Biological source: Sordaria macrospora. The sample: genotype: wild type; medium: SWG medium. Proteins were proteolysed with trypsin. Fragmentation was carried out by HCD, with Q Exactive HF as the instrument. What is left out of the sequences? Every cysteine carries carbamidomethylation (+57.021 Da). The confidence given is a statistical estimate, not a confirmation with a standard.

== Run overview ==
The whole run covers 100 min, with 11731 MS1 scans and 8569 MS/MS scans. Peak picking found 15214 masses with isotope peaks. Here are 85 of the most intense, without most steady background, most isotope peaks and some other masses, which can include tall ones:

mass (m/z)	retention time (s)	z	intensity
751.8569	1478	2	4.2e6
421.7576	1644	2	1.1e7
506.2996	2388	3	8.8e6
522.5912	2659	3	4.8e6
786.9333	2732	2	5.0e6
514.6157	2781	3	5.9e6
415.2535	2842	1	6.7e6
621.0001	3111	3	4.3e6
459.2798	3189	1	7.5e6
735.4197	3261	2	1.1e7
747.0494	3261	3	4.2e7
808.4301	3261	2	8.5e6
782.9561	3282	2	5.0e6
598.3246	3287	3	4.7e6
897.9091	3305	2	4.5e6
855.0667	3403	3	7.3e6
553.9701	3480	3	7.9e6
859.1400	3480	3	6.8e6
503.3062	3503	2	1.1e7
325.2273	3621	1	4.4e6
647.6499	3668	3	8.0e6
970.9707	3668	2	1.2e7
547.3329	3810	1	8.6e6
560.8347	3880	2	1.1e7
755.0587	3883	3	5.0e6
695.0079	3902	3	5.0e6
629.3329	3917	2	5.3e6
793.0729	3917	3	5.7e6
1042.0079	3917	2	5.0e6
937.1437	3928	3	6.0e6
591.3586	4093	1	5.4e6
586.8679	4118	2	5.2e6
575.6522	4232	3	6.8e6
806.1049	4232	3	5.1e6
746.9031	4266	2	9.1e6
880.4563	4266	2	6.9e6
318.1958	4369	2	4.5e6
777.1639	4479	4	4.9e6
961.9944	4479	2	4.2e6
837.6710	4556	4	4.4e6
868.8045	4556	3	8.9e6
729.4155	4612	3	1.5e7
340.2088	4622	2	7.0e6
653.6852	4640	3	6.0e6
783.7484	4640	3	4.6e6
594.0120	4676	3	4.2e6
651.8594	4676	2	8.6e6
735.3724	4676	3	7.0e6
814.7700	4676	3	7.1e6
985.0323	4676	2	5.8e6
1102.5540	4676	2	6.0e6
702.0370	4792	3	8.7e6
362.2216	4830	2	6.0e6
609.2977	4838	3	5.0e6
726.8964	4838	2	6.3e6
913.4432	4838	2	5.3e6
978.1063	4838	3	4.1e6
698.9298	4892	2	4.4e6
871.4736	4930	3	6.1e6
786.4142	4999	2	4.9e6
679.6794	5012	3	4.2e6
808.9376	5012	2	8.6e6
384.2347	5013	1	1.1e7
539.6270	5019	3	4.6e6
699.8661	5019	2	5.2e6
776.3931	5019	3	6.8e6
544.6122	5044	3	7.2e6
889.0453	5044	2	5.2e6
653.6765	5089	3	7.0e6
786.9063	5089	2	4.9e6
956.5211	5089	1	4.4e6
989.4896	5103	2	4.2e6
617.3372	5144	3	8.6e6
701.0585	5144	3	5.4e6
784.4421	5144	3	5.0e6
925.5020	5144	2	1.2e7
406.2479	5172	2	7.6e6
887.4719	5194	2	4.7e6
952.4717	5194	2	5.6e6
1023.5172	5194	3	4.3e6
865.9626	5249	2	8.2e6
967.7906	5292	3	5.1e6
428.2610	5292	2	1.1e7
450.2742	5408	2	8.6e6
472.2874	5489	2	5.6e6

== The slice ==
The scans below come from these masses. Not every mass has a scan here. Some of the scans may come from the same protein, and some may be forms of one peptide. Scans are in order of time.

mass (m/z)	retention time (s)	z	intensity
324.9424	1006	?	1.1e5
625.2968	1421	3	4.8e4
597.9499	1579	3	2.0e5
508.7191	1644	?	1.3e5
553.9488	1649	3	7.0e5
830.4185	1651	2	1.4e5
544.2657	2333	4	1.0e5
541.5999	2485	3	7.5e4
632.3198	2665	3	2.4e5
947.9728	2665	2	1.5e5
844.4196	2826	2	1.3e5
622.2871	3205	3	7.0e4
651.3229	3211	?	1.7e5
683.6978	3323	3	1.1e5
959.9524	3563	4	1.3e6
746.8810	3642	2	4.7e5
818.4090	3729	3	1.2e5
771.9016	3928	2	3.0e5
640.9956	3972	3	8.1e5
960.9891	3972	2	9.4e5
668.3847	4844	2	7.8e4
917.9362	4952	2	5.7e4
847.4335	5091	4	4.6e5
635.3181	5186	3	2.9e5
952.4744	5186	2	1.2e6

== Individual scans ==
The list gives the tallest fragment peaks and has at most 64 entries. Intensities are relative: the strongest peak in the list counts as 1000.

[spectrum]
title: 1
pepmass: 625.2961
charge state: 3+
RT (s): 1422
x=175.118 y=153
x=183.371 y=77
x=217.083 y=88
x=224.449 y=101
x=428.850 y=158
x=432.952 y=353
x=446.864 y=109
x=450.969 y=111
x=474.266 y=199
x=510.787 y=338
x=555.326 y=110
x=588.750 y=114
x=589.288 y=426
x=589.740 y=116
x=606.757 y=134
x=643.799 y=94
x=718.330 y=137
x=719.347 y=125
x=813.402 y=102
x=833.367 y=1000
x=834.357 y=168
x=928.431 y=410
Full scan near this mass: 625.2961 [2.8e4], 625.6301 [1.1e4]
Ions assigned: y1 (175.118) | y4 (474.266) | y5 (589.288) | y6 (718.330) | y7 (833.367) | b5 (555.326) | b7 (813.402) | b8 (928.431)
ID: KQQVAEEDIDEDEAVR
Est. probability: 99%
Protein: DUF7721 domain-containing protein (SMACR_00186, A0A8S9A4J2)

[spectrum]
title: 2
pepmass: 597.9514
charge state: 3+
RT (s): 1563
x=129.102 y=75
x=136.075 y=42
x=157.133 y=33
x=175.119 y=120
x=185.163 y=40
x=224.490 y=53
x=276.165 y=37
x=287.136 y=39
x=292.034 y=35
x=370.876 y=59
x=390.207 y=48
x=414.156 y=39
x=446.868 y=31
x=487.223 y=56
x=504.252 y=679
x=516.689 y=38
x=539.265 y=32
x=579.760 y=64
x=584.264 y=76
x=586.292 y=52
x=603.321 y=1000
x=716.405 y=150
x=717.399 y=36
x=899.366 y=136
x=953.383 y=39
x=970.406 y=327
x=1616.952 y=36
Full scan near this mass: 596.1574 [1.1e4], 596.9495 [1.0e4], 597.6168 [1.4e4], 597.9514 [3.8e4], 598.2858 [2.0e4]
Ions assigned: y1 (175.119) | y2 (276.165) | y4 (390.207) | y6 (504.252) | y7 (603.321) | y6-NH3 (487.223) | y7-NH3 (586.292)
ID: MSECPVRKSNVGGGGTR
Est. probability: 70%
Protein: Catalase-peroxidase (katG, A0A8S8ZXI8), if the peptide is right

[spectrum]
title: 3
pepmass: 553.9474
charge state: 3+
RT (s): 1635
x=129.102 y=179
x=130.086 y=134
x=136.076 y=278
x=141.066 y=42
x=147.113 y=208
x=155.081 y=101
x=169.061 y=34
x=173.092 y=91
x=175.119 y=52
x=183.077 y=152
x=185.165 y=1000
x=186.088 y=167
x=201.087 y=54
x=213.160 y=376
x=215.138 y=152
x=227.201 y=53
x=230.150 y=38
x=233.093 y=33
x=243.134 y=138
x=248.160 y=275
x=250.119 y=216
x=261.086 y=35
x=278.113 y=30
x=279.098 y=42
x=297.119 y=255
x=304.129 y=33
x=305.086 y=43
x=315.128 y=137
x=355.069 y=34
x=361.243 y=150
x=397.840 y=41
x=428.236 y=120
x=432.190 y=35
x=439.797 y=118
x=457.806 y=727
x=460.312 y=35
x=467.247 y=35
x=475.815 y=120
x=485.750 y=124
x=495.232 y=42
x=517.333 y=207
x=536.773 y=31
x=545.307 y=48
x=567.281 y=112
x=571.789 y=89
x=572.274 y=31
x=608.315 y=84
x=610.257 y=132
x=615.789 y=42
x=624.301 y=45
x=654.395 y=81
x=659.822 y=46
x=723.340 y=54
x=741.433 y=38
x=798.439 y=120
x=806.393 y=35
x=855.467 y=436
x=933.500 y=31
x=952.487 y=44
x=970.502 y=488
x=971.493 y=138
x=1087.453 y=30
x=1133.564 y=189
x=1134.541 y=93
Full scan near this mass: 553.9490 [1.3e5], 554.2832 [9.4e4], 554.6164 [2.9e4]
Ions assigned: y1 (147.113) | y2 (248.160) | y3 (361.243) | y4 (460.312) | y5 (517.333) | y6 (654.395) | y7 (741.433) | y8 (798.439) | y9 (855.467) | y9(2+) (428.236) | y10 (970.502) | y10(2+) (485.750) | y11 (1133.564) | y11(2+) (567.281) | y12(2+) (624.301) | y13(2+) (659.822) | b2 (213.160) | y1-H2O (129.102) | y1-NH3 (130.086) | y2-H2O (230.150) | y10-H2O (952.487) | y12-NH3(2+) (615.789) | a2 (185.165) | EA-CO internal (173.092) | EA-H2O internal (183.077) | AN internal (186.088) | EA internal (201.087) | LT internal (215.138) | LE internal (243.134) | NY-CO internal (250.119) | NY internal (278.113) | YD internal (279.098) | EAN-H2O internal (297.119) | EAN internal (315.128) | imm(Y) (136.076)
ID: VLEANYDGGSHGVLTK
Est. probability: 99%
Protein: Catalase-peroxidase (katG, A0A8S8ZXI8)

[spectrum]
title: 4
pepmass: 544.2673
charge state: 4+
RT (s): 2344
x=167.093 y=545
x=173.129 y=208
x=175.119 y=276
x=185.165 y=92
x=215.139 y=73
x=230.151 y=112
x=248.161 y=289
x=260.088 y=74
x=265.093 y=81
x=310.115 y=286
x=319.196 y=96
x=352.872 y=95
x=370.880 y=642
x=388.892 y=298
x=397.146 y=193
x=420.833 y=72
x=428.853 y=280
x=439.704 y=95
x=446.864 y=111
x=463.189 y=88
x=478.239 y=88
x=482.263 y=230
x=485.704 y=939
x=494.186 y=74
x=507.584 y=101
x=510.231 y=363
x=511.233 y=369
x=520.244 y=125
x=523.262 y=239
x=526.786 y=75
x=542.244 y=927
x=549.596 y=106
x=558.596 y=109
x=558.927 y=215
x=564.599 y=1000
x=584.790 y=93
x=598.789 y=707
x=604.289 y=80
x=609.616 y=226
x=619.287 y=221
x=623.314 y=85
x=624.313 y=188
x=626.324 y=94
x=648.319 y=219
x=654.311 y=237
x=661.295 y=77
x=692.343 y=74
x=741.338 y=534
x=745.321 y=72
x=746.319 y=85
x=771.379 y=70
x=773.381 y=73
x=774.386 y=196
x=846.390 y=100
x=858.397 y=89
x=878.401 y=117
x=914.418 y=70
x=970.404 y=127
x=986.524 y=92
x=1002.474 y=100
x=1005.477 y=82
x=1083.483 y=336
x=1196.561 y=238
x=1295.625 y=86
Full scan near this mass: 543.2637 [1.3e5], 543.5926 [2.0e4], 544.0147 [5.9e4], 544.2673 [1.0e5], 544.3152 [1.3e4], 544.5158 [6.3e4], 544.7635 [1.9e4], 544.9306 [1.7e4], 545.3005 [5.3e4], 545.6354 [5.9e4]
Ions assigned: no assignments
ID: unidentified

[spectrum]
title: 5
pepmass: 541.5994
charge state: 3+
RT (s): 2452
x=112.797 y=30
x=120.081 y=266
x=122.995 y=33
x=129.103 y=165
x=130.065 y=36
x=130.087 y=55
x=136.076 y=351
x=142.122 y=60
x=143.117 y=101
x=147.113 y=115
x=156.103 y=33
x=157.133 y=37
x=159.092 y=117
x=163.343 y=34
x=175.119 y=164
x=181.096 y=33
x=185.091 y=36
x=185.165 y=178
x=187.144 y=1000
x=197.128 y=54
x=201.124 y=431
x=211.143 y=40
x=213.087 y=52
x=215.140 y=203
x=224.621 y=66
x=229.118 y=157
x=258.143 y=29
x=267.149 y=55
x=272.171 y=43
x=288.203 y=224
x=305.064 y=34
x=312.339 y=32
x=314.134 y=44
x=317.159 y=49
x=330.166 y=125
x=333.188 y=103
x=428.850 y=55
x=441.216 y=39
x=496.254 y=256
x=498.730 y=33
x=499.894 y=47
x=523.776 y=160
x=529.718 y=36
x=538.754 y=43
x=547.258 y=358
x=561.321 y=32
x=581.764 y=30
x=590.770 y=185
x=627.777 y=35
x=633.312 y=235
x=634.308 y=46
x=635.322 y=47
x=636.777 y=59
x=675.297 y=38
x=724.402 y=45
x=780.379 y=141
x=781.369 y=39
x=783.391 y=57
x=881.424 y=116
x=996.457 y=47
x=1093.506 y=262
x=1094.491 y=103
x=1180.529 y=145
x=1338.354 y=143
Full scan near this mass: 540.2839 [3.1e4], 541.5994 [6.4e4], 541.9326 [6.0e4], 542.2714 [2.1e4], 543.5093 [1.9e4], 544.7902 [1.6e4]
Ions assigned: no assignments
ID: not identified

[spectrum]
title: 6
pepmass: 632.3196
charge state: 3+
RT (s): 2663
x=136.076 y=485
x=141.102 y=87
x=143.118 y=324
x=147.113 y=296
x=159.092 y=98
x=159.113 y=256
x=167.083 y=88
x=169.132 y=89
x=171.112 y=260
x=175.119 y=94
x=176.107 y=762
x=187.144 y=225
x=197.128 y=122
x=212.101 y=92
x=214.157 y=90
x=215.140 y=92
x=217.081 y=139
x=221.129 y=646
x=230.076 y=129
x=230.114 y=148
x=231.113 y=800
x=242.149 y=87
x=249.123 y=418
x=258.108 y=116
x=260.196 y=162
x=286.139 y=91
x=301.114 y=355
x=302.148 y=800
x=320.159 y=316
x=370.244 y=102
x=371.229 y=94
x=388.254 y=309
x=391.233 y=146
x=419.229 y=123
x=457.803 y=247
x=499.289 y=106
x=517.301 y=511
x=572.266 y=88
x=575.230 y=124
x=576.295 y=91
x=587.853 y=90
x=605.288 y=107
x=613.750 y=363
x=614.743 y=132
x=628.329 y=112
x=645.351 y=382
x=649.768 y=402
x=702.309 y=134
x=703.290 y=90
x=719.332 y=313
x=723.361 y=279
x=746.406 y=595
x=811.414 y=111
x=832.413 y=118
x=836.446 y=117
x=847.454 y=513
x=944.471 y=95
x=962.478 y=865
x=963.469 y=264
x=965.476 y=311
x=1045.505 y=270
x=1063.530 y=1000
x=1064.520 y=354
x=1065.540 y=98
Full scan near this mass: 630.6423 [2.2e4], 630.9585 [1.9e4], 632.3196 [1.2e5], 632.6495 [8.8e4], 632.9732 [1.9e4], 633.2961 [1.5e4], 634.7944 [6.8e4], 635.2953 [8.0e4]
Ions assigned: y1 (147.113) | y2 (260.196) | y3 (388.254) | y4 (517.301) | y5 (645.351) | y6 (746.406) | y7 (847.454) | y8 (962.478) | y9 (1063.530) | b2 (249.123) | b3 (320.159) | b4 (419.229) | b6 (605.288) | b7 (719.332) | b8 (832.413) | y3-H2O (370.244) | y3-NH3 (371.229) | y4-H2O (499.289) | y5-NH3 (628.329) | y8-H2O (944.471) | y9-H2O (1045.505) | b2-H2O (231.113) | b3-H2O (302.148) | b7-NH3 (702.309) | a2 (221.129) | a4 (391.233) | AV-CO internal (143.118) | AV internal (171.112) | IT-CO internal (187.144) | IT-H2O internal (197.128) | TQ-H2O internal (212.101) | QI-CO internal (214.157) | IT internal (215.140) | TD internal (217.081) | DN internal (230.076) | TQ internal (230.114) | QI internal (242.149) | QE internal (258.108) | VAD internal (286.139) | ADN internal (301.114)
ID: FTAVADNITDTTQEQIK
Est. probability: 99%
Protein: Phenylalanine--tRNA ligase alpha subunit (SMACR_09396, A0A8S8ZH54)

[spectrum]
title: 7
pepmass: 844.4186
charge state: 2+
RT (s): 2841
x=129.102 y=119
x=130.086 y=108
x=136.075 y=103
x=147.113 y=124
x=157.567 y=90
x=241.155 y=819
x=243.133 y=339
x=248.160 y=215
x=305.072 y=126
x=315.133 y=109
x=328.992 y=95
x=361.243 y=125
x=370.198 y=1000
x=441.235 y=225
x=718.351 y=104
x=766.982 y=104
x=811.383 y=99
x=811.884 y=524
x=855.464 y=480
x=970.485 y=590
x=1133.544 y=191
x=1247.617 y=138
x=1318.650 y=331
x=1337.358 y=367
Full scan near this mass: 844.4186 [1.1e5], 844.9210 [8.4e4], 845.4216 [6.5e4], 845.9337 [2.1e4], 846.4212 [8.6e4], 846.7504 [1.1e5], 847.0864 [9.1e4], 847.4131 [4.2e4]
Compared with scan 3, this peptide measures about 28.00 Da heavier. Recurring here: that scan's y1, y2, y3, y9, y10 and y11. Shifted by that mass: that scan's b2 to 241.155.
Ions assigned: y1 (147.113) | y2 (248.160) | y3 (361.243) | y9 (855.464) | y10 (970.485) | y11 (1133.544) | y12 (1247.617) | y13 (1318.650) | b2 (241.155) | b3 (370.198) | b4 (441.235) | b6 (718.351) | y1-H2O (129.102) | y1-NH3 (130.086) | LE internal (243.133) | imm(Y) (136.075)
ID: [Formyl]-VLEANYDGGSHGVLTK
Est. probability: 90%
Protein: Catalase-peroxidase (katG, A0A8S8ZXI8)

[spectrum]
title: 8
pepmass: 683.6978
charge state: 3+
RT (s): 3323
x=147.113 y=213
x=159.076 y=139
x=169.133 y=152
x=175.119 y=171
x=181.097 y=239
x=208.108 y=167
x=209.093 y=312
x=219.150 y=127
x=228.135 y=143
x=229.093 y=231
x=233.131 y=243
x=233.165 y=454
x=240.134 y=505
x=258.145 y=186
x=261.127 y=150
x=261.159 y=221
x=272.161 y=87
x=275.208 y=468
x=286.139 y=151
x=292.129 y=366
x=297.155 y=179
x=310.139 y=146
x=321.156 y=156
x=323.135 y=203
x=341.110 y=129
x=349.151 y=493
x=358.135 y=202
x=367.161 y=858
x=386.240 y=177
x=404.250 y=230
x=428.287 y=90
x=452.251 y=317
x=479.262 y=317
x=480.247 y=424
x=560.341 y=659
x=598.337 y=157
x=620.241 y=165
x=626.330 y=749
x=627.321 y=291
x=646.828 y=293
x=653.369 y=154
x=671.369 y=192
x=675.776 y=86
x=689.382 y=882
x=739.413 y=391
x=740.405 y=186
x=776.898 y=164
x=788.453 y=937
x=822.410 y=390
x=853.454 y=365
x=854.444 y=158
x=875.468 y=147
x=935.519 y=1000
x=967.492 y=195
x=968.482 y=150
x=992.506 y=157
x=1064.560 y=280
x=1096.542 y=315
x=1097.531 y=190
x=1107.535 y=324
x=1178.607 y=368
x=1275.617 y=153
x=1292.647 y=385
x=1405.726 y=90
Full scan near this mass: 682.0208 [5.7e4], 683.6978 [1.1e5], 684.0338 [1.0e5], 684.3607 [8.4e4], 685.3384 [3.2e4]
Ions assigned: y1 (147.113) | y2 (275.208) | y3 (404.250) | y5 (560.341) | y6 (689.382) | y7 (788.453) | y8 (935.519) | y9 (1064.560) | y10 (1178.607) | y11 (1292.647) | y11(2+) (646.828) | y12 (1405.726) | y13(2+) (776.898) | y3-H2O (386.240) | y5-NH3(2+) (272.161) | y6-H2O (671.369) | y11-NH3 (1275.617) | b2-H2O (208.108) | b2-NH3 (209.093) | b3-NH3 (310.139) | b4-NH3 (367.161) | b5-H2O (479.262) | b5-NH3 (480.247) | b6-H2O (626.330) | b7-H2O (739.413) | b8-H2O (853.454) | b8-NH3 (854.444) | b9-H2O (967.492) | b9-NH3 (968.482) | b10-H2O (1096.542) | b10-NH3 (1097.531) | TG internal (159.076) | IN internal (228.135) | NN internal (229.093) | LF-CO internal (233.165) | EK-H2O internal (240.134) | EK internal (258.145) | LF internal (261.159) | VEG internal (286.139) | NNE internal (358.135)
ID: QPTGLFINNEFVEGVEKK
Est. probability: 99%
Protein: Aldehyde dehydrogenase (SMACR_08869, A0A8S8ZEQ2)

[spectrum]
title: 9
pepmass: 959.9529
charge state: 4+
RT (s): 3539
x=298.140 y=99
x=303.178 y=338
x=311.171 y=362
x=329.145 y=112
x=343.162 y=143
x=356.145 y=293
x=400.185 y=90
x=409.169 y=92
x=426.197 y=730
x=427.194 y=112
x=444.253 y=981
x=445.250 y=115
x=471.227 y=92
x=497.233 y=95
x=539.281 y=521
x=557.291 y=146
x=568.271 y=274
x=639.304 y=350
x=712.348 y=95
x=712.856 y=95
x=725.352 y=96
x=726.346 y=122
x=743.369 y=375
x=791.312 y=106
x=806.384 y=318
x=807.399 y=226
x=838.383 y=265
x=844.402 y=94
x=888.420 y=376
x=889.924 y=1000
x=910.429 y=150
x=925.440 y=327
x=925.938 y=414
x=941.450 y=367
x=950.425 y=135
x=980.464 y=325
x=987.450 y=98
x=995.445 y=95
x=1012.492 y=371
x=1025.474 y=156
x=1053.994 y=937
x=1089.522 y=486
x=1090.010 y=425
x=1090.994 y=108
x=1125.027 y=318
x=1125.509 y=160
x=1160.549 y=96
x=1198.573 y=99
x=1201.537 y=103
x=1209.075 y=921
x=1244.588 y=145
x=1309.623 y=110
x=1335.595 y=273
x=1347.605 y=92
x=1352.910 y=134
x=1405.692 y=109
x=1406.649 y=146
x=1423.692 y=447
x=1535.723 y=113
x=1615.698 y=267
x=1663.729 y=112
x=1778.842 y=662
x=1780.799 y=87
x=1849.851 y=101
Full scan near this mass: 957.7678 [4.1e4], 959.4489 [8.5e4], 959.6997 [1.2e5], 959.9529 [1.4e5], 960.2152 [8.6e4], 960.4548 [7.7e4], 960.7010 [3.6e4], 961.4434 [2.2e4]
Ions assigned: no assignments
ID: no reliable match

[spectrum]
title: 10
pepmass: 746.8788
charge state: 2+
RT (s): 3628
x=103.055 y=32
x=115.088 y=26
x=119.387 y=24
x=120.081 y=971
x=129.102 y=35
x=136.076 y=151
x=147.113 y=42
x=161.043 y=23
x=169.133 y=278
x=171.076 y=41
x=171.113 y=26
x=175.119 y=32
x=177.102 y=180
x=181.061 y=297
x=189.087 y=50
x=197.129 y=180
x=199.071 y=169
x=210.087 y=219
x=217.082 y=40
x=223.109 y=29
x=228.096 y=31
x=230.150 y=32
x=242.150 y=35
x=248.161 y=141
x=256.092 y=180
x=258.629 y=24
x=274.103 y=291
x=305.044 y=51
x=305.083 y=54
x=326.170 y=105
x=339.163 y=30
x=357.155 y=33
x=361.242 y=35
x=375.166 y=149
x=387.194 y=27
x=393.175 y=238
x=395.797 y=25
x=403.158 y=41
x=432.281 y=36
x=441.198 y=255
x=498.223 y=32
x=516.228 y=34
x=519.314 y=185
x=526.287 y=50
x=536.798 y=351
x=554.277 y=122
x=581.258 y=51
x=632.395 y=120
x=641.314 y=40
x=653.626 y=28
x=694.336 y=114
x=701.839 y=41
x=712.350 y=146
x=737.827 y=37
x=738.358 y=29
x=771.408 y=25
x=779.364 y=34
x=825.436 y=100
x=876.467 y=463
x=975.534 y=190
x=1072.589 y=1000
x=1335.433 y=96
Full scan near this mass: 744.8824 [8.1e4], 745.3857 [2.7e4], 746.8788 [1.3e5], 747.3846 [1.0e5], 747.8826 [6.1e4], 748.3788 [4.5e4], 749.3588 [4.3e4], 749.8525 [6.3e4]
Ions assigned: y1 (147.113) | y2 (248.161) | y3 (361.242) | y4 (432.281) | y5 (519.314) | y6 (632.395) | y8 (876.467) | y9 (975.534) | y10 (1072.589) | y10(2+) (536.798) | b2 (217.082) | b3 (274.103) | y1-H2O (129.102) | y2-H2O (230.150) | b2-H2O (199.071) | b3-H2O (256.092) | b4-H2O (403.158) | a2 (189.087) | PV-CO internal (169.133) | PV internal (197.129) | PVE internal (326.170) | PVED internal (441.198) | PVEDIS internal (641.314) | imm(F) (120.081)
ID: ESGFPVEDISAITK
Est. probability: 99%
Protein: MGS-like domain-containing protein (SMACR_05730, A0A8S8ZBR0)

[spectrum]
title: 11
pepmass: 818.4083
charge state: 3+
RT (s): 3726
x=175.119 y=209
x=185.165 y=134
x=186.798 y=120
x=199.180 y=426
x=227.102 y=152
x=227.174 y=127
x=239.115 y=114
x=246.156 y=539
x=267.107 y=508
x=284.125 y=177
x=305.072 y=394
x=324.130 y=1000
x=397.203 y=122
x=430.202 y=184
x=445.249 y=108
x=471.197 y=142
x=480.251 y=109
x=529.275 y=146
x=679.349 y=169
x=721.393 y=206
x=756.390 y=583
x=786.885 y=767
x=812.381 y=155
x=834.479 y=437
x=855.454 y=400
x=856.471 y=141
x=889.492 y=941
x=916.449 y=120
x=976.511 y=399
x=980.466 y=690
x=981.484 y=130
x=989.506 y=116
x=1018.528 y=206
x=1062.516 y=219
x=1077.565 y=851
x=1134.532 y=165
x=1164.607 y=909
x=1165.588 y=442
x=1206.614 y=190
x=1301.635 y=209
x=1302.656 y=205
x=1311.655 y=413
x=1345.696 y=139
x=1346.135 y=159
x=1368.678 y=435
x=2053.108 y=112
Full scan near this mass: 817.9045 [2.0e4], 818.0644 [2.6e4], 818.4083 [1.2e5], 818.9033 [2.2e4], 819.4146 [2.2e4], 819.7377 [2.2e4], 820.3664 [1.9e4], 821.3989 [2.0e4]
Ions assigned: y1 (175.119) | y2 (246.156) | y4 (480.251) | y6 (679.349) | y8 (889.492) | y8(2+) (445.249) | y9 (976.511) | y10 (1077.565) | y11 (1206.614) | b8 (980.466) | b10 (1134.532) | y12-NH3 (1302.656) | PGIE internal (397.203)
ID: KVYM[Oxidation]VDDIPGIETSPLAQAYAR
Est. probability: 90%
Protein: MGS-like domain-containing protein (SMACR_05730, A0A8S8ZBR0)

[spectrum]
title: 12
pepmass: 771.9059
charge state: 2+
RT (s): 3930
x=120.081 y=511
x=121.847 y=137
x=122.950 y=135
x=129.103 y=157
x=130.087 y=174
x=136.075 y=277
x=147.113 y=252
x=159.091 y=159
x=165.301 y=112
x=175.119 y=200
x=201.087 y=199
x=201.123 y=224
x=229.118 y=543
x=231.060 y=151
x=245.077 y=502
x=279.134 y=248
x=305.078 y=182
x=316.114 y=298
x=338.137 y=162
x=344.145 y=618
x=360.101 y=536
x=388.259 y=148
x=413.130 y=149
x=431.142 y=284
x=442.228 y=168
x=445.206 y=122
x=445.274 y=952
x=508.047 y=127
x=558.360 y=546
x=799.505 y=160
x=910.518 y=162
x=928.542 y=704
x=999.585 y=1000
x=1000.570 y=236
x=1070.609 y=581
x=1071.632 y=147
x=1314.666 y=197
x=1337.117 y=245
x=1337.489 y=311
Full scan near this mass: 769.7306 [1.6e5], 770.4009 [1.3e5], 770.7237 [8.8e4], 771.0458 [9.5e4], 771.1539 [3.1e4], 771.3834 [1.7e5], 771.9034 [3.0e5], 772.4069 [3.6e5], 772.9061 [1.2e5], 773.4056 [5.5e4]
Ions assigned: y1 (147.113) | y4 (388.259) | y5 (445.274) | y6 (558.360) | y8 (799.505) | y9 (928.542) | y10 (999.585) | y11 (1070.609) | y13 (1314.666) | b2 (229.118) | b3 (344.145) | y1-H2O (129.103) | y1-NH3 (130.087) | y9-H2O (910.518) | a2 (201.123) | EA internal (201.087) | DD internal (231.060) | DE internal (245.077) | DEA internal (316.114) | DDE internal (360.101) | DDEA internal (431.142) | AEQL internal (442.228)
ID: LDDEAAEQLLGGAIK
Est. probability: 99%
Protein: 3'(2'),5'-bisphosphate nucleotidase (SMACR_00652, A0A8S8ZY43)

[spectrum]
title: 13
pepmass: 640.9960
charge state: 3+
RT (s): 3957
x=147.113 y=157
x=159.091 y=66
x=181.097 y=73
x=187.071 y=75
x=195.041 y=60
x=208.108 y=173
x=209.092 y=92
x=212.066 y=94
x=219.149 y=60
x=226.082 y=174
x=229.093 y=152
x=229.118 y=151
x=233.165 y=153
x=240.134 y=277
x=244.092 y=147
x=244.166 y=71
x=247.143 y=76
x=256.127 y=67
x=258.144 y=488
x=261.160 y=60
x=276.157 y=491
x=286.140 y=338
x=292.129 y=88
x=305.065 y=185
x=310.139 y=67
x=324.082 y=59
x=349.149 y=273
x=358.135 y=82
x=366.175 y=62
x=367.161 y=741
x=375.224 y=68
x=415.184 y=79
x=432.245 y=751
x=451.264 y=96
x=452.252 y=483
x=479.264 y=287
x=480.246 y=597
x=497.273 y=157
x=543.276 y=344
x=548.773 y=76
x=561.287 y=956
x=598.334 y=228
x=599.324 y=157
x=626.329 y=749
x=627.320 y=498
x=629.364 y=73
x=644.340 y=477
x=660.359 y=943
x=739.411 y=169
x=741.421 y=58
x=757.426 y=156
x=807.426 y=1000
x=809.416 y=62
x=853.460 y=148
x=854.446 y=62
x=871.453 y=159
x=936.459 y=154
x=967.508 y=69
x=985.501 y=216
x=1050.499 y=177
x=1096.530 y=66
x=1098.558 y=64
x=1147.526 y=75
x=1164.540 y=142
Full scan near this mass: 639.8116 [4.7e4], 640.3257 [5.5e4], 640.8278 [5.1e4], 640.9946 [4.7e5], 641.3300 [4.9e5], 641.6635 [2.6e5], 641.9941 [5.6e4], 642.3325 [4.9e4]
Compared with scan 8, the neutral mass is about 128.11 Da lighter. Recurring here: scan 8's y1. Shifted by that mass: scan 8's y5 to 432.245 (y4 here), y6 to 561.287 (y5 here), y7 to 660.359 (y6 here), y8 to 807.426 (y7 here), y9 to 936.459 (y8 here).
Ions assigned: y1 (147.113) | y2 (276.157) | y3 (375.224) | y4 (432.245) | y5 (561.287) | y6 (660.359) | y7 (807.426) | y8 (936.459) | y9 (1050.499) | y10 (1164.540) | b5 (497.273) | b6 (644.340) | b7 (757.426) | b8 (871.453) | b9 (985.501) | y2-H2O (258.144) | y5-H2O (543.276) | y10-NH3 (1147.526) | b2-H2O (208.108) | b2-NH3 (209.092) | b3-NH3 (310.139) | b4-H2O (366.175) | b4-NH3 (367.161) | b5-H2O (479.264) | b5-NH3 (480.246) | b6-H2O (626.329) | b6-NH3 (627.320) | b7-H2O (739.411) | b8-H2O (853.460) | b8-NH3 (854.446) | b9-H2O (967.508) | b10-H2O (1096.530) | EG internal (187.071) | FV-CO internal (219.149) | NE-H2O internal (226.082) | NN internal (229.093) | VE internal (229.118) | LF-CO internal (233.165) | NE internal (244.092) | FV internal (247.143) | PTG internal (256.127) | LF internal (261.160) | VEG internal (286.140) | NNE internal (358.135) | EGVE internal (415.184) | PTGLFI internal (629.364)
ID: QPTGLFINNEFVEGVEK
Est. probability: 99%
Protein: Aldehyde dehydrogenase (SMACR_08869, A0A8S8ZEQ2)

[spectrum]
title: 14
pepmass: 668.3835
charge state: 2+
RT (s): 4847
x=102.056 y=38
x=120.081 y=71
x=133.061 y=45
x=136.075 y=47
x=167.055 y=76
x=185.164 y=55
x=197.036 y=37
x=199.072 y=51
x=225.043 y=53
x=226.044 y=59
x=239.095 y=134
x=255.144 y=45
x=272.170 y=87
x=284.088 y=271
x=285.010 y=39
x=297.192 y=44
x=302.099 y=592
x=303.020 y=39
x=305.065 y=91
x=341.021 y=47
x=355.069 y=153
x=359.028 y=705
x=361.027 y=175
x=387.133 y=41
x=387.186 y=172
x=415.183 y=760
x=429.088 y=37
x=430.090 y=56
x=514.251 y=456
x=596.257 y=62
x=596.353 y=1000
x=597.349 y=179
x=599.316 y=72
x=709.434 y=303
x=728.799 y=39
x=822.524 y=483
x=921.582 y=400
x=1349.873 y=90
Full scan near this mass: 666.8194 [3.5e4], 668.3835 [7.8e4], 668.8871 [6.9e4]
Ions assigned: y2 (272.170) | y6 (596.353) | y7 (709.434) | y8 (822.524) | y9 (921.582) | b3 (302.099) | b4 (415.183) | b5 (514.251) | y2-NH3 (255.144) | b3-H2O (284.088) | a4 (387.186) | imm(E) (102.056)
ID: [Formyl]-GSEIVLIPAGVPR
Est. probability: 80%
Alternatives: GS[Formyl]EIVLIPAGVPR (prob. 5%)
The peaks do not settle the modification site.
Protein: Malate dehydrogenase (SMACR_08400, A0A8S8ZBS2)

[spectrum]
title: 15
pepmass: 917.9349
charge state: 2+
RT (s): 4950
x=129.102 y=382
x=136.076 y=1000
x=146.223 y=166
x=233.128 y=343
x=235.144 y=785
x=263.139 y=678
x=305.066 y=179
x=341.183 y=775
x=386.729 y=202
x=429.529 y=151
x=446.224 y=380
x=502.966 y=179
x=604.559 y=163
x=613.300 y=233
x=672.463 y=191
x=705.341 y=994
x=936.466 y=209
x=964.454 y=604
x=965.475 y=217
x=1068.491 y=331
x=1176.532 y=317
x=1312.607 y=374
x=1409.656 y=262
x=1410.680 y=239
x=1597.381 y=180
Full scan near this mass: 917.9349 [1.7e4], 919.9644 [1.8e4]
Ions assigned: y4 (446.224) | y10 (1068.491) | y12 (1312.607) | y13 (1409.656) | y13(2+) (705.341) | b2 (263.139) | a2 (235.144) | PDK internal (341.183) | imm(Y) (136.076)
ID: YVYPPFGVDFGFPDKS
Est. probability: 90%
Protein: NADP-dependent oxidoreductase domain-containing protein (SMACR_06811, A0A8S8ZJY3)

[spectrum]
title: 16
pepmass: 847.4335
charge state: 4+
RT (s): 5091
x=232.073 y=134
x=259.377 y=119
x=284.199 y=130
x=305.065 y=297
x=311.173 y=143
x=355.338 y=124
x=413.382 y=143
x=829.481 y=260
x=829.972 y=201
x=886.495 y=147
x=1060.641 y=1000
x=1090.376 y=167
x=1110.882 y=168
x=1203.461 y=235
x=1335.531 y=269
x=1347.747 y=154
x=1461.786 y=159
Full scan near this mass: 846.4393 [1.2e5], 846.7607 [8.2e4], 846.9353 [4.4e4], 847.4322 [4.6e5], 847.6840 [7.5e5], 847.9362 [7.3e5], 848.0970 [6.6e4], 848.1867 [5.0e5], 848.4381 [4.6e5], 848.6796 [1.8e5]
Ions assigned: y9 (1060.641) | y15(2+) (829.481) | y16(2+) (886.495) | b2 (232.073) | b10 (1090.376) | b11 (1203.461)
ID: ACAESCPEANILVISNPVNSTVPIVSEIFKK
Est. probability: 60%
Protein: Malate dehydrogenase (SMACR_08400, A0A8S8ZBS2), if the peptide is right

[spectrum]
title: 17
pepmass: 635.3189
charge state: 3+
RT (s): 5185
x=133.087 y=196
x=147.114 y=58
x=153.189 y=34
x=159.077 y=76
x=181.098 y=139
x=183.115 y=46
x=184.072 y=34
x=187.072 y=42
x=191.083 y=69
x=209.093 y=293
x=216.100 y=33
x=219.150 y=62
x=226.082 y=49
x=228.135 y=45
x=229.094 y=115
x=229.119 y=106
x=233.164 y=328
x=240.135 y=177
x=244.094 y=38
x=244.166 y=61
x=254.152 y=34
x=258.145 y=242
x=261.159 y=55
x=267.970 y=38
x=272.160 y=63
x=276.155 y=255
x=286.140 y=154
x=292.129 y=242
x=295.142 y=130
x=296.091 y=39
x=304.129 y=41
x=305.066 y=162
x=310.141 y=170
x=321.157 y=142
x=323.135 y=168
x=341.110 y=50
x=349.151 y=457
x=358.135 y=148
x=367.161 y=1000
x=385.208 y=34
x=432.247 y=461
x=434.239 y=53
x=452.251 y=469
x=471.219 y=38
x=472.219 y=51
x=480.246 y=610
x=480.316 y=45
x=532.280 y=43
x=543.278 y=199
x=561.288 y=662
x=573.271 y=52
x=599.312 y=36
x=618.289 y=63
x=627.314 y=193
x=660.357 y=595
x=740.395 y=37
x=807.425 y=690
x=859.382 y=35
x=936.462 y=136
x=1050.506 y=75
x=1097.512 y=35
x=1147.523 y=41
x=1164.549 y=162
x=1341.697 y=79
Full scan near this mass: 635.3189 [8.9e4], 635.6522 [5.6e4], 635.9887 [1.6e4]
Compared with scan 13, the neutral mass is about 17.03 Da lighter. Recurring here: scan 13's y2, y4, y5, y6, y7, y8, y9 and y10. Moved by the same mass: scan 13's b5 to 480.246, b6 to 627.314, b7 to 740.395.
Ions assigned: y1 (147.114) | y2 (276.155) | y4 (432.247) | y5 (561.288) | y6 (660.357) | y7 (807.425) | y8 (936.462) | y9 (1050.506) | y10 (1164.549) | b2 (209.093) | b3 (310.141) | b4 (367.161) | b5 (480.246) | b6 (627.314) | b7 (740.395) | b10 (1097.512) | y2-H2O (258.145) | y5-H2O (543.278) | y10-NH3 (1147.523) | b2-H2O (191.083) | b3-H2O (292.129) | b4-H2O (349.151) | a2 (181.098) | a5 (452.251) | TG internal (159.077) | EG internal (187.072) | NE-H2O internal (226.082) | IN internal (228.135) | NN internal (229.094) | VE internal (229.119) | LF-CO internal (233.164) | NE internal (244.094) | TGL-H2O internal (254.152) | LF internal (261.159) | TGL internal (272.160) | VEG internal (286.140) | NNE internal (358.135) | VEGV internal (385.208) | INNE internal (471.219)
ID: [Gln->pyro-Glu]-QPTGLFINNEFVEGVEK
Est. probability: 99%
Protein: Aldehyde dehydrogenase (SMACR_08869, A0A8S8ZEQ2)

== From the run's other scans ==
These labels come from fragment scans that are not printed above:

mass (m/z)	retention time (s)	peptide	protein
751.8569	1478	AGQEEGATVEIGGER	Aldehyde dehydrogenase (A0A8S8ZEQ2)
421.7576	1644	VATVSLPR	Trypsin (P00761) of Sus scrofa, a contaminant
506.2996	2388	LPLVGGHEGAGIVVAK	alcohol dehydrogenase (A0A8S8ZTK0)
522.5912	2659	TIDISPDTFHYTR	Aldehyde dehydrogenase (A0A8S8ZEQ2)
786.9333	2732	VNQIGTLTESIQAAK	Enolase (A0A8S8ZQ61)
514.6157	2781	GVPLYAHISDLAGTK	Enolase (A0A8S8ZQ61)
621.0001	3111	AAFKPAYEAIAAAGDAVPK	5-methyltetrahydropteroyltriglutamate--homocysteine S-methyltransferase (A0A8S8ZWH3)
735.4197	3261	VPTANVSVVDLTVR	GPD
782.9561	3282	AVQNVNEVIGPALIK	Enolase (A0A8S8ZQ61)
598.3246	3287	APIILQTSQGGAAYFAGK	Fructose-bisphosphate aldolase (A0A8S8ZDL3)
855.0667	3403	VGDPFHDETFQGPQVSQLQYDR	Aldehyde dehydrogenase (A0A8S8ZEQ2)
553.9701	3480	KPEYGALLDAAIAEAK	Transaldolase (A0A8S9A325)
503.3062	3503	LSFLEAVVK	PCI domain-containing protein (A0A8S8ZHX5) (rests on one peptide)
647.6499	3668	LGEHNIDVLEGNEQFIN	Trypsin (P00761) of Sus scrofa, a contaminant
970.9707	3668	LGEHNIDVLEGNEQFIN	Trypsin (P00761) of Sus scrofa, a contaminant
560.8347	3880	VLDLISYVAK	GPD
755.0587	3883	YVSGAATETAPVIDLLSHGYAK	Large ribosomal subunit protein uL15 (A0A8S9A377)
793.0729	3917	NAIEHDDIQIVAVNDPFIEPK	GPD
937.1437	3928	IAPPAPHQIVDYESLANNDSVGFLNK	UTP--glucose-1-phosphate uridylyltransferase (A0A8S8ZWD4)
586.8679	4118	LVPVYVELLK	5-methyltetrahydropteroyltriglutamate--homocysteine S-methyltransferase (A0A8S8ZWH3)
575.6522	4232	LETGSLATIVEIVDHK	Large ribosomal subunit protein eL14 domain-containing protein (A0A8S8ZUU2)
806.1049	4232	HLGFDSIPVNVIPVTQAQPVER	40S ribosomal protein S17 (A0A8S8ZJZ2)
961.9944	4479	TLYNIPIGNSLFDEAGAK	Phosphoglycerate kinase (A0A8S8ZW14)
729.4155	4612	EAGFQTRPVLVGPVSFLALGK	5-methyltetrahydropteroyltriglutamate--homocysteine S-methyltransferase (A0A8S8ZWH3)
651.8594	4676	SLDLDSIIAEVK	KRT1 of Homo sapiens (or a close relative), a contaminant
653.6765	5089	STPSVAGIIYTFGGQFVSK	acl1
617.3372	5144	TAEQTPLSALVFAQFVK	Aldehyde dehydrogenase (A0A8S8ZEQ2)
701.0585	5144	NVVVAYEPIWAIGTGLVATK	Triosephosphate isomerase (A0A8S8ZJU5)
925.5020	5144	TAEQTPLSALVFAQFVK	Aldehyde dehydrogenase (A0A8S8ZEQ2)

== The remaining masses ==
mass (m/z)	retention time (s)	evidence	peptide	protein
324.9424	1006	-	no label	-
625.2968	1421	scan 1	KQQVAEEDIDEDEAVR	DUF7721 domain-containing protein (A0A8S9A4J2)
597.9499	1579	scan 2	MSECPVRKSNVGGGGTR (uncertain)	katG, if the peptide is right
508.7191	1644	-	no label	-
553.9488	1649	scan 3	VLEANYDGGSHGVLTK	katG
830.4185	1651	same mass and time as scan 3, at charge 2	VLEANYDGGSHGVLTK	katG
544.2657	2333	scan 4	no label	-
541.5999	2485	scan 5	no label	-
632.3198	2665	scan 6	FTAVADNITDTTQEQIK	Phenylalanine--tRNA ligase alpha subunit (A0A8S8ZH54)
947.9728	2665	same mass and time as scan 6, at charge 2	FTAVADNITDTTQEQIK	Phenylalanine--tRNA ligase alpha subunit (A0A8S8ZH54)
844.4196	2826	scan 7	[Formyl]-VLEANYDGGSHGVLTK	katG
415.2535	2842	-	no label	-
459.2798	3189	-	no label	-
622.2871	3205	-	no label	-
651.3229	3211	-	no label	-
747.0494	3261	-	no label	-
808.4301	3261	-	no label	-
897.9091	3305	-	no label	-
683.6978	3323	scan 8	QPTGLFINNEFVEGVEKK	Aldehyde dehydrogenase (A0A8S8ZEQ2)
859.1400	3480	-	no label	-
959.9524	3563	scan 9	no label	-
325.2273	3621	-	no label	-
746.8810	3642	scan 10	ESGFPVEDISAITK	MGS-like domain-containing protein (A0A8S8ZBR0)
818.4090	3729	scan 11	KVYM[Oxidation]VDDIPGIETSPLAQAYAR	MGS-like domain-containing protein (A0A8S8ZBR0)
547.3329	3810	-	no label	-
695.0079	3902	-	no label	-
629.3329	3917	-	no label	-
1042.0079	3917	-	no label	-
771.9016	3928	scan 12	LDDEAAEQLLGGAIK	3'(2'),5'-bisphosphate nucleotidase (A0A8S8ZY43)
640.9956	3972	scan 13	QPTGLFINNEFVEGVEK	Aldehyde dehydrogenase (A0A8S8ZEQ2)
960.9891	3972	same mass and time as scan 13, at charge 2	QPTGLFINNEFVEGVEK	Aldehyde dehydrogenase (A0A8S8ZEQ2)
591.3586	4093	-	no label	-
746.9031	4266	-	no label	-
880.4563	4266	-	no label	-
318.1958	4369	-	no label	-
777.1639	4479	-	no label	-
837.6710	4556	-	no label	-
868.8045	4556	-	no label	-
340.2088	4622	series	probably a PEG-type polymer or detergent, one of a series with steps of C2H4O	-
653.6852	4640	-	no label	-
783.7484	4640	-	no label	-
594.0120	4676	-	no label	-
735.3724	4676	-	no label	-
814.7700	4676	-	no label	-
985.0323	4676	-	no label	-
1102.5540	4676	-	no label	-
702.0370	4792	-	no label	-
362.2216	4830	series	probably a PEG-type polymer or detergent, one of a series with steps of C2H4O	-
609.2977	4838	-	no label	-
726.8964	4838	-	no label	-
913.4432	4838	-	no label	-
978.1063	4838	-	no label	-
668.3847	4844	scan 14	[Formyl]-GSEIVLIPAGVPR (site uncertain)	Malate dehydrogenase (A0A8S8ZBS2)
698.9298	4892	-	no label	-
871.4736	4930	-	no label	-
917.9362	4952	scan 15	YVYPPFGVDFGFPDKS	NADP-dependent oxidoreductase domain-containing protein (A0A8S8ZJY3)
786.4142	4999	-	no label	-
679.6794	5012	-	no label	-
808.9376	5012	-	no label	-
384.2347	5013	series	probably a PEG-type polymer or detergent, one of a series with steps of C2H4O	-
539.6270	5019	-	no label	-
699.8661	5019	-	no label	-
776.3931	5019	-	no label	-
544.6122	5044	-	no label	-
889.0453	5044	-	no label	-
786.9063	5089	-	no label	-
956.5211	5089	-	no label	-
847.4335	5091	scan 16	ACAESCPEANILVISNPVNSTVPIVSEIFKK (uncertain)	Malate dehydrogenase (A0A8S8ZBS2), if the peptide is right
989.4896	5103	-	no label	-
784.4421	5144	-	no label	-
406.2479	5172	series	probably a PEG-type polymer or detergent, one of a series with steps of C2H4O	-
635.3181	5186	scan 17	[Gln->pyro-Glu]-QPTGLFINNEFVEGVEK	Aldehyde dehydrogenase (A0A8S8ZEQ2)
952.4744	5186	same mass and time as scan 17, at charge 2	[Gln->pyro-Glu]-QPTGLFINNEFVEGVEK	Aldehyde dehydrogenase (A0A8S8ZEQ2)
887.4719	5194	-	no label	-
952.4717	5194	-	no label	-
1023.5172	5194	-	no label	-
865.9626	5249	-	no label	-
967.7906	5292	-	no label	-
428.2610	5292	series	probably a PEG-type polymer or detergent, one of a series with steps of C2H4O	-
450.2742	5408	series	probably a PEG-type polymer or detergent, one of a series with steps of C2H4O	-
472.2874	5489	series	probably a PEG-type polymer or detergent, one of a series with steps of C2H4O	-

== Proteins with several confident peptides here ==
- Scans 8, 13 and 17: 2 peptides of Aldehyde dehydrogenase (SMACR_08869, A0A8S8ZEQ2). These scans cover residues 19-36 of its 494 residues.
- Scans 10 and 11: 2 peptides of MGS-like domain-containing protein (SMACR_05730, A0A8S8ZBR0). These scans cover residues 44-57 and 284-305 of its 594 residues.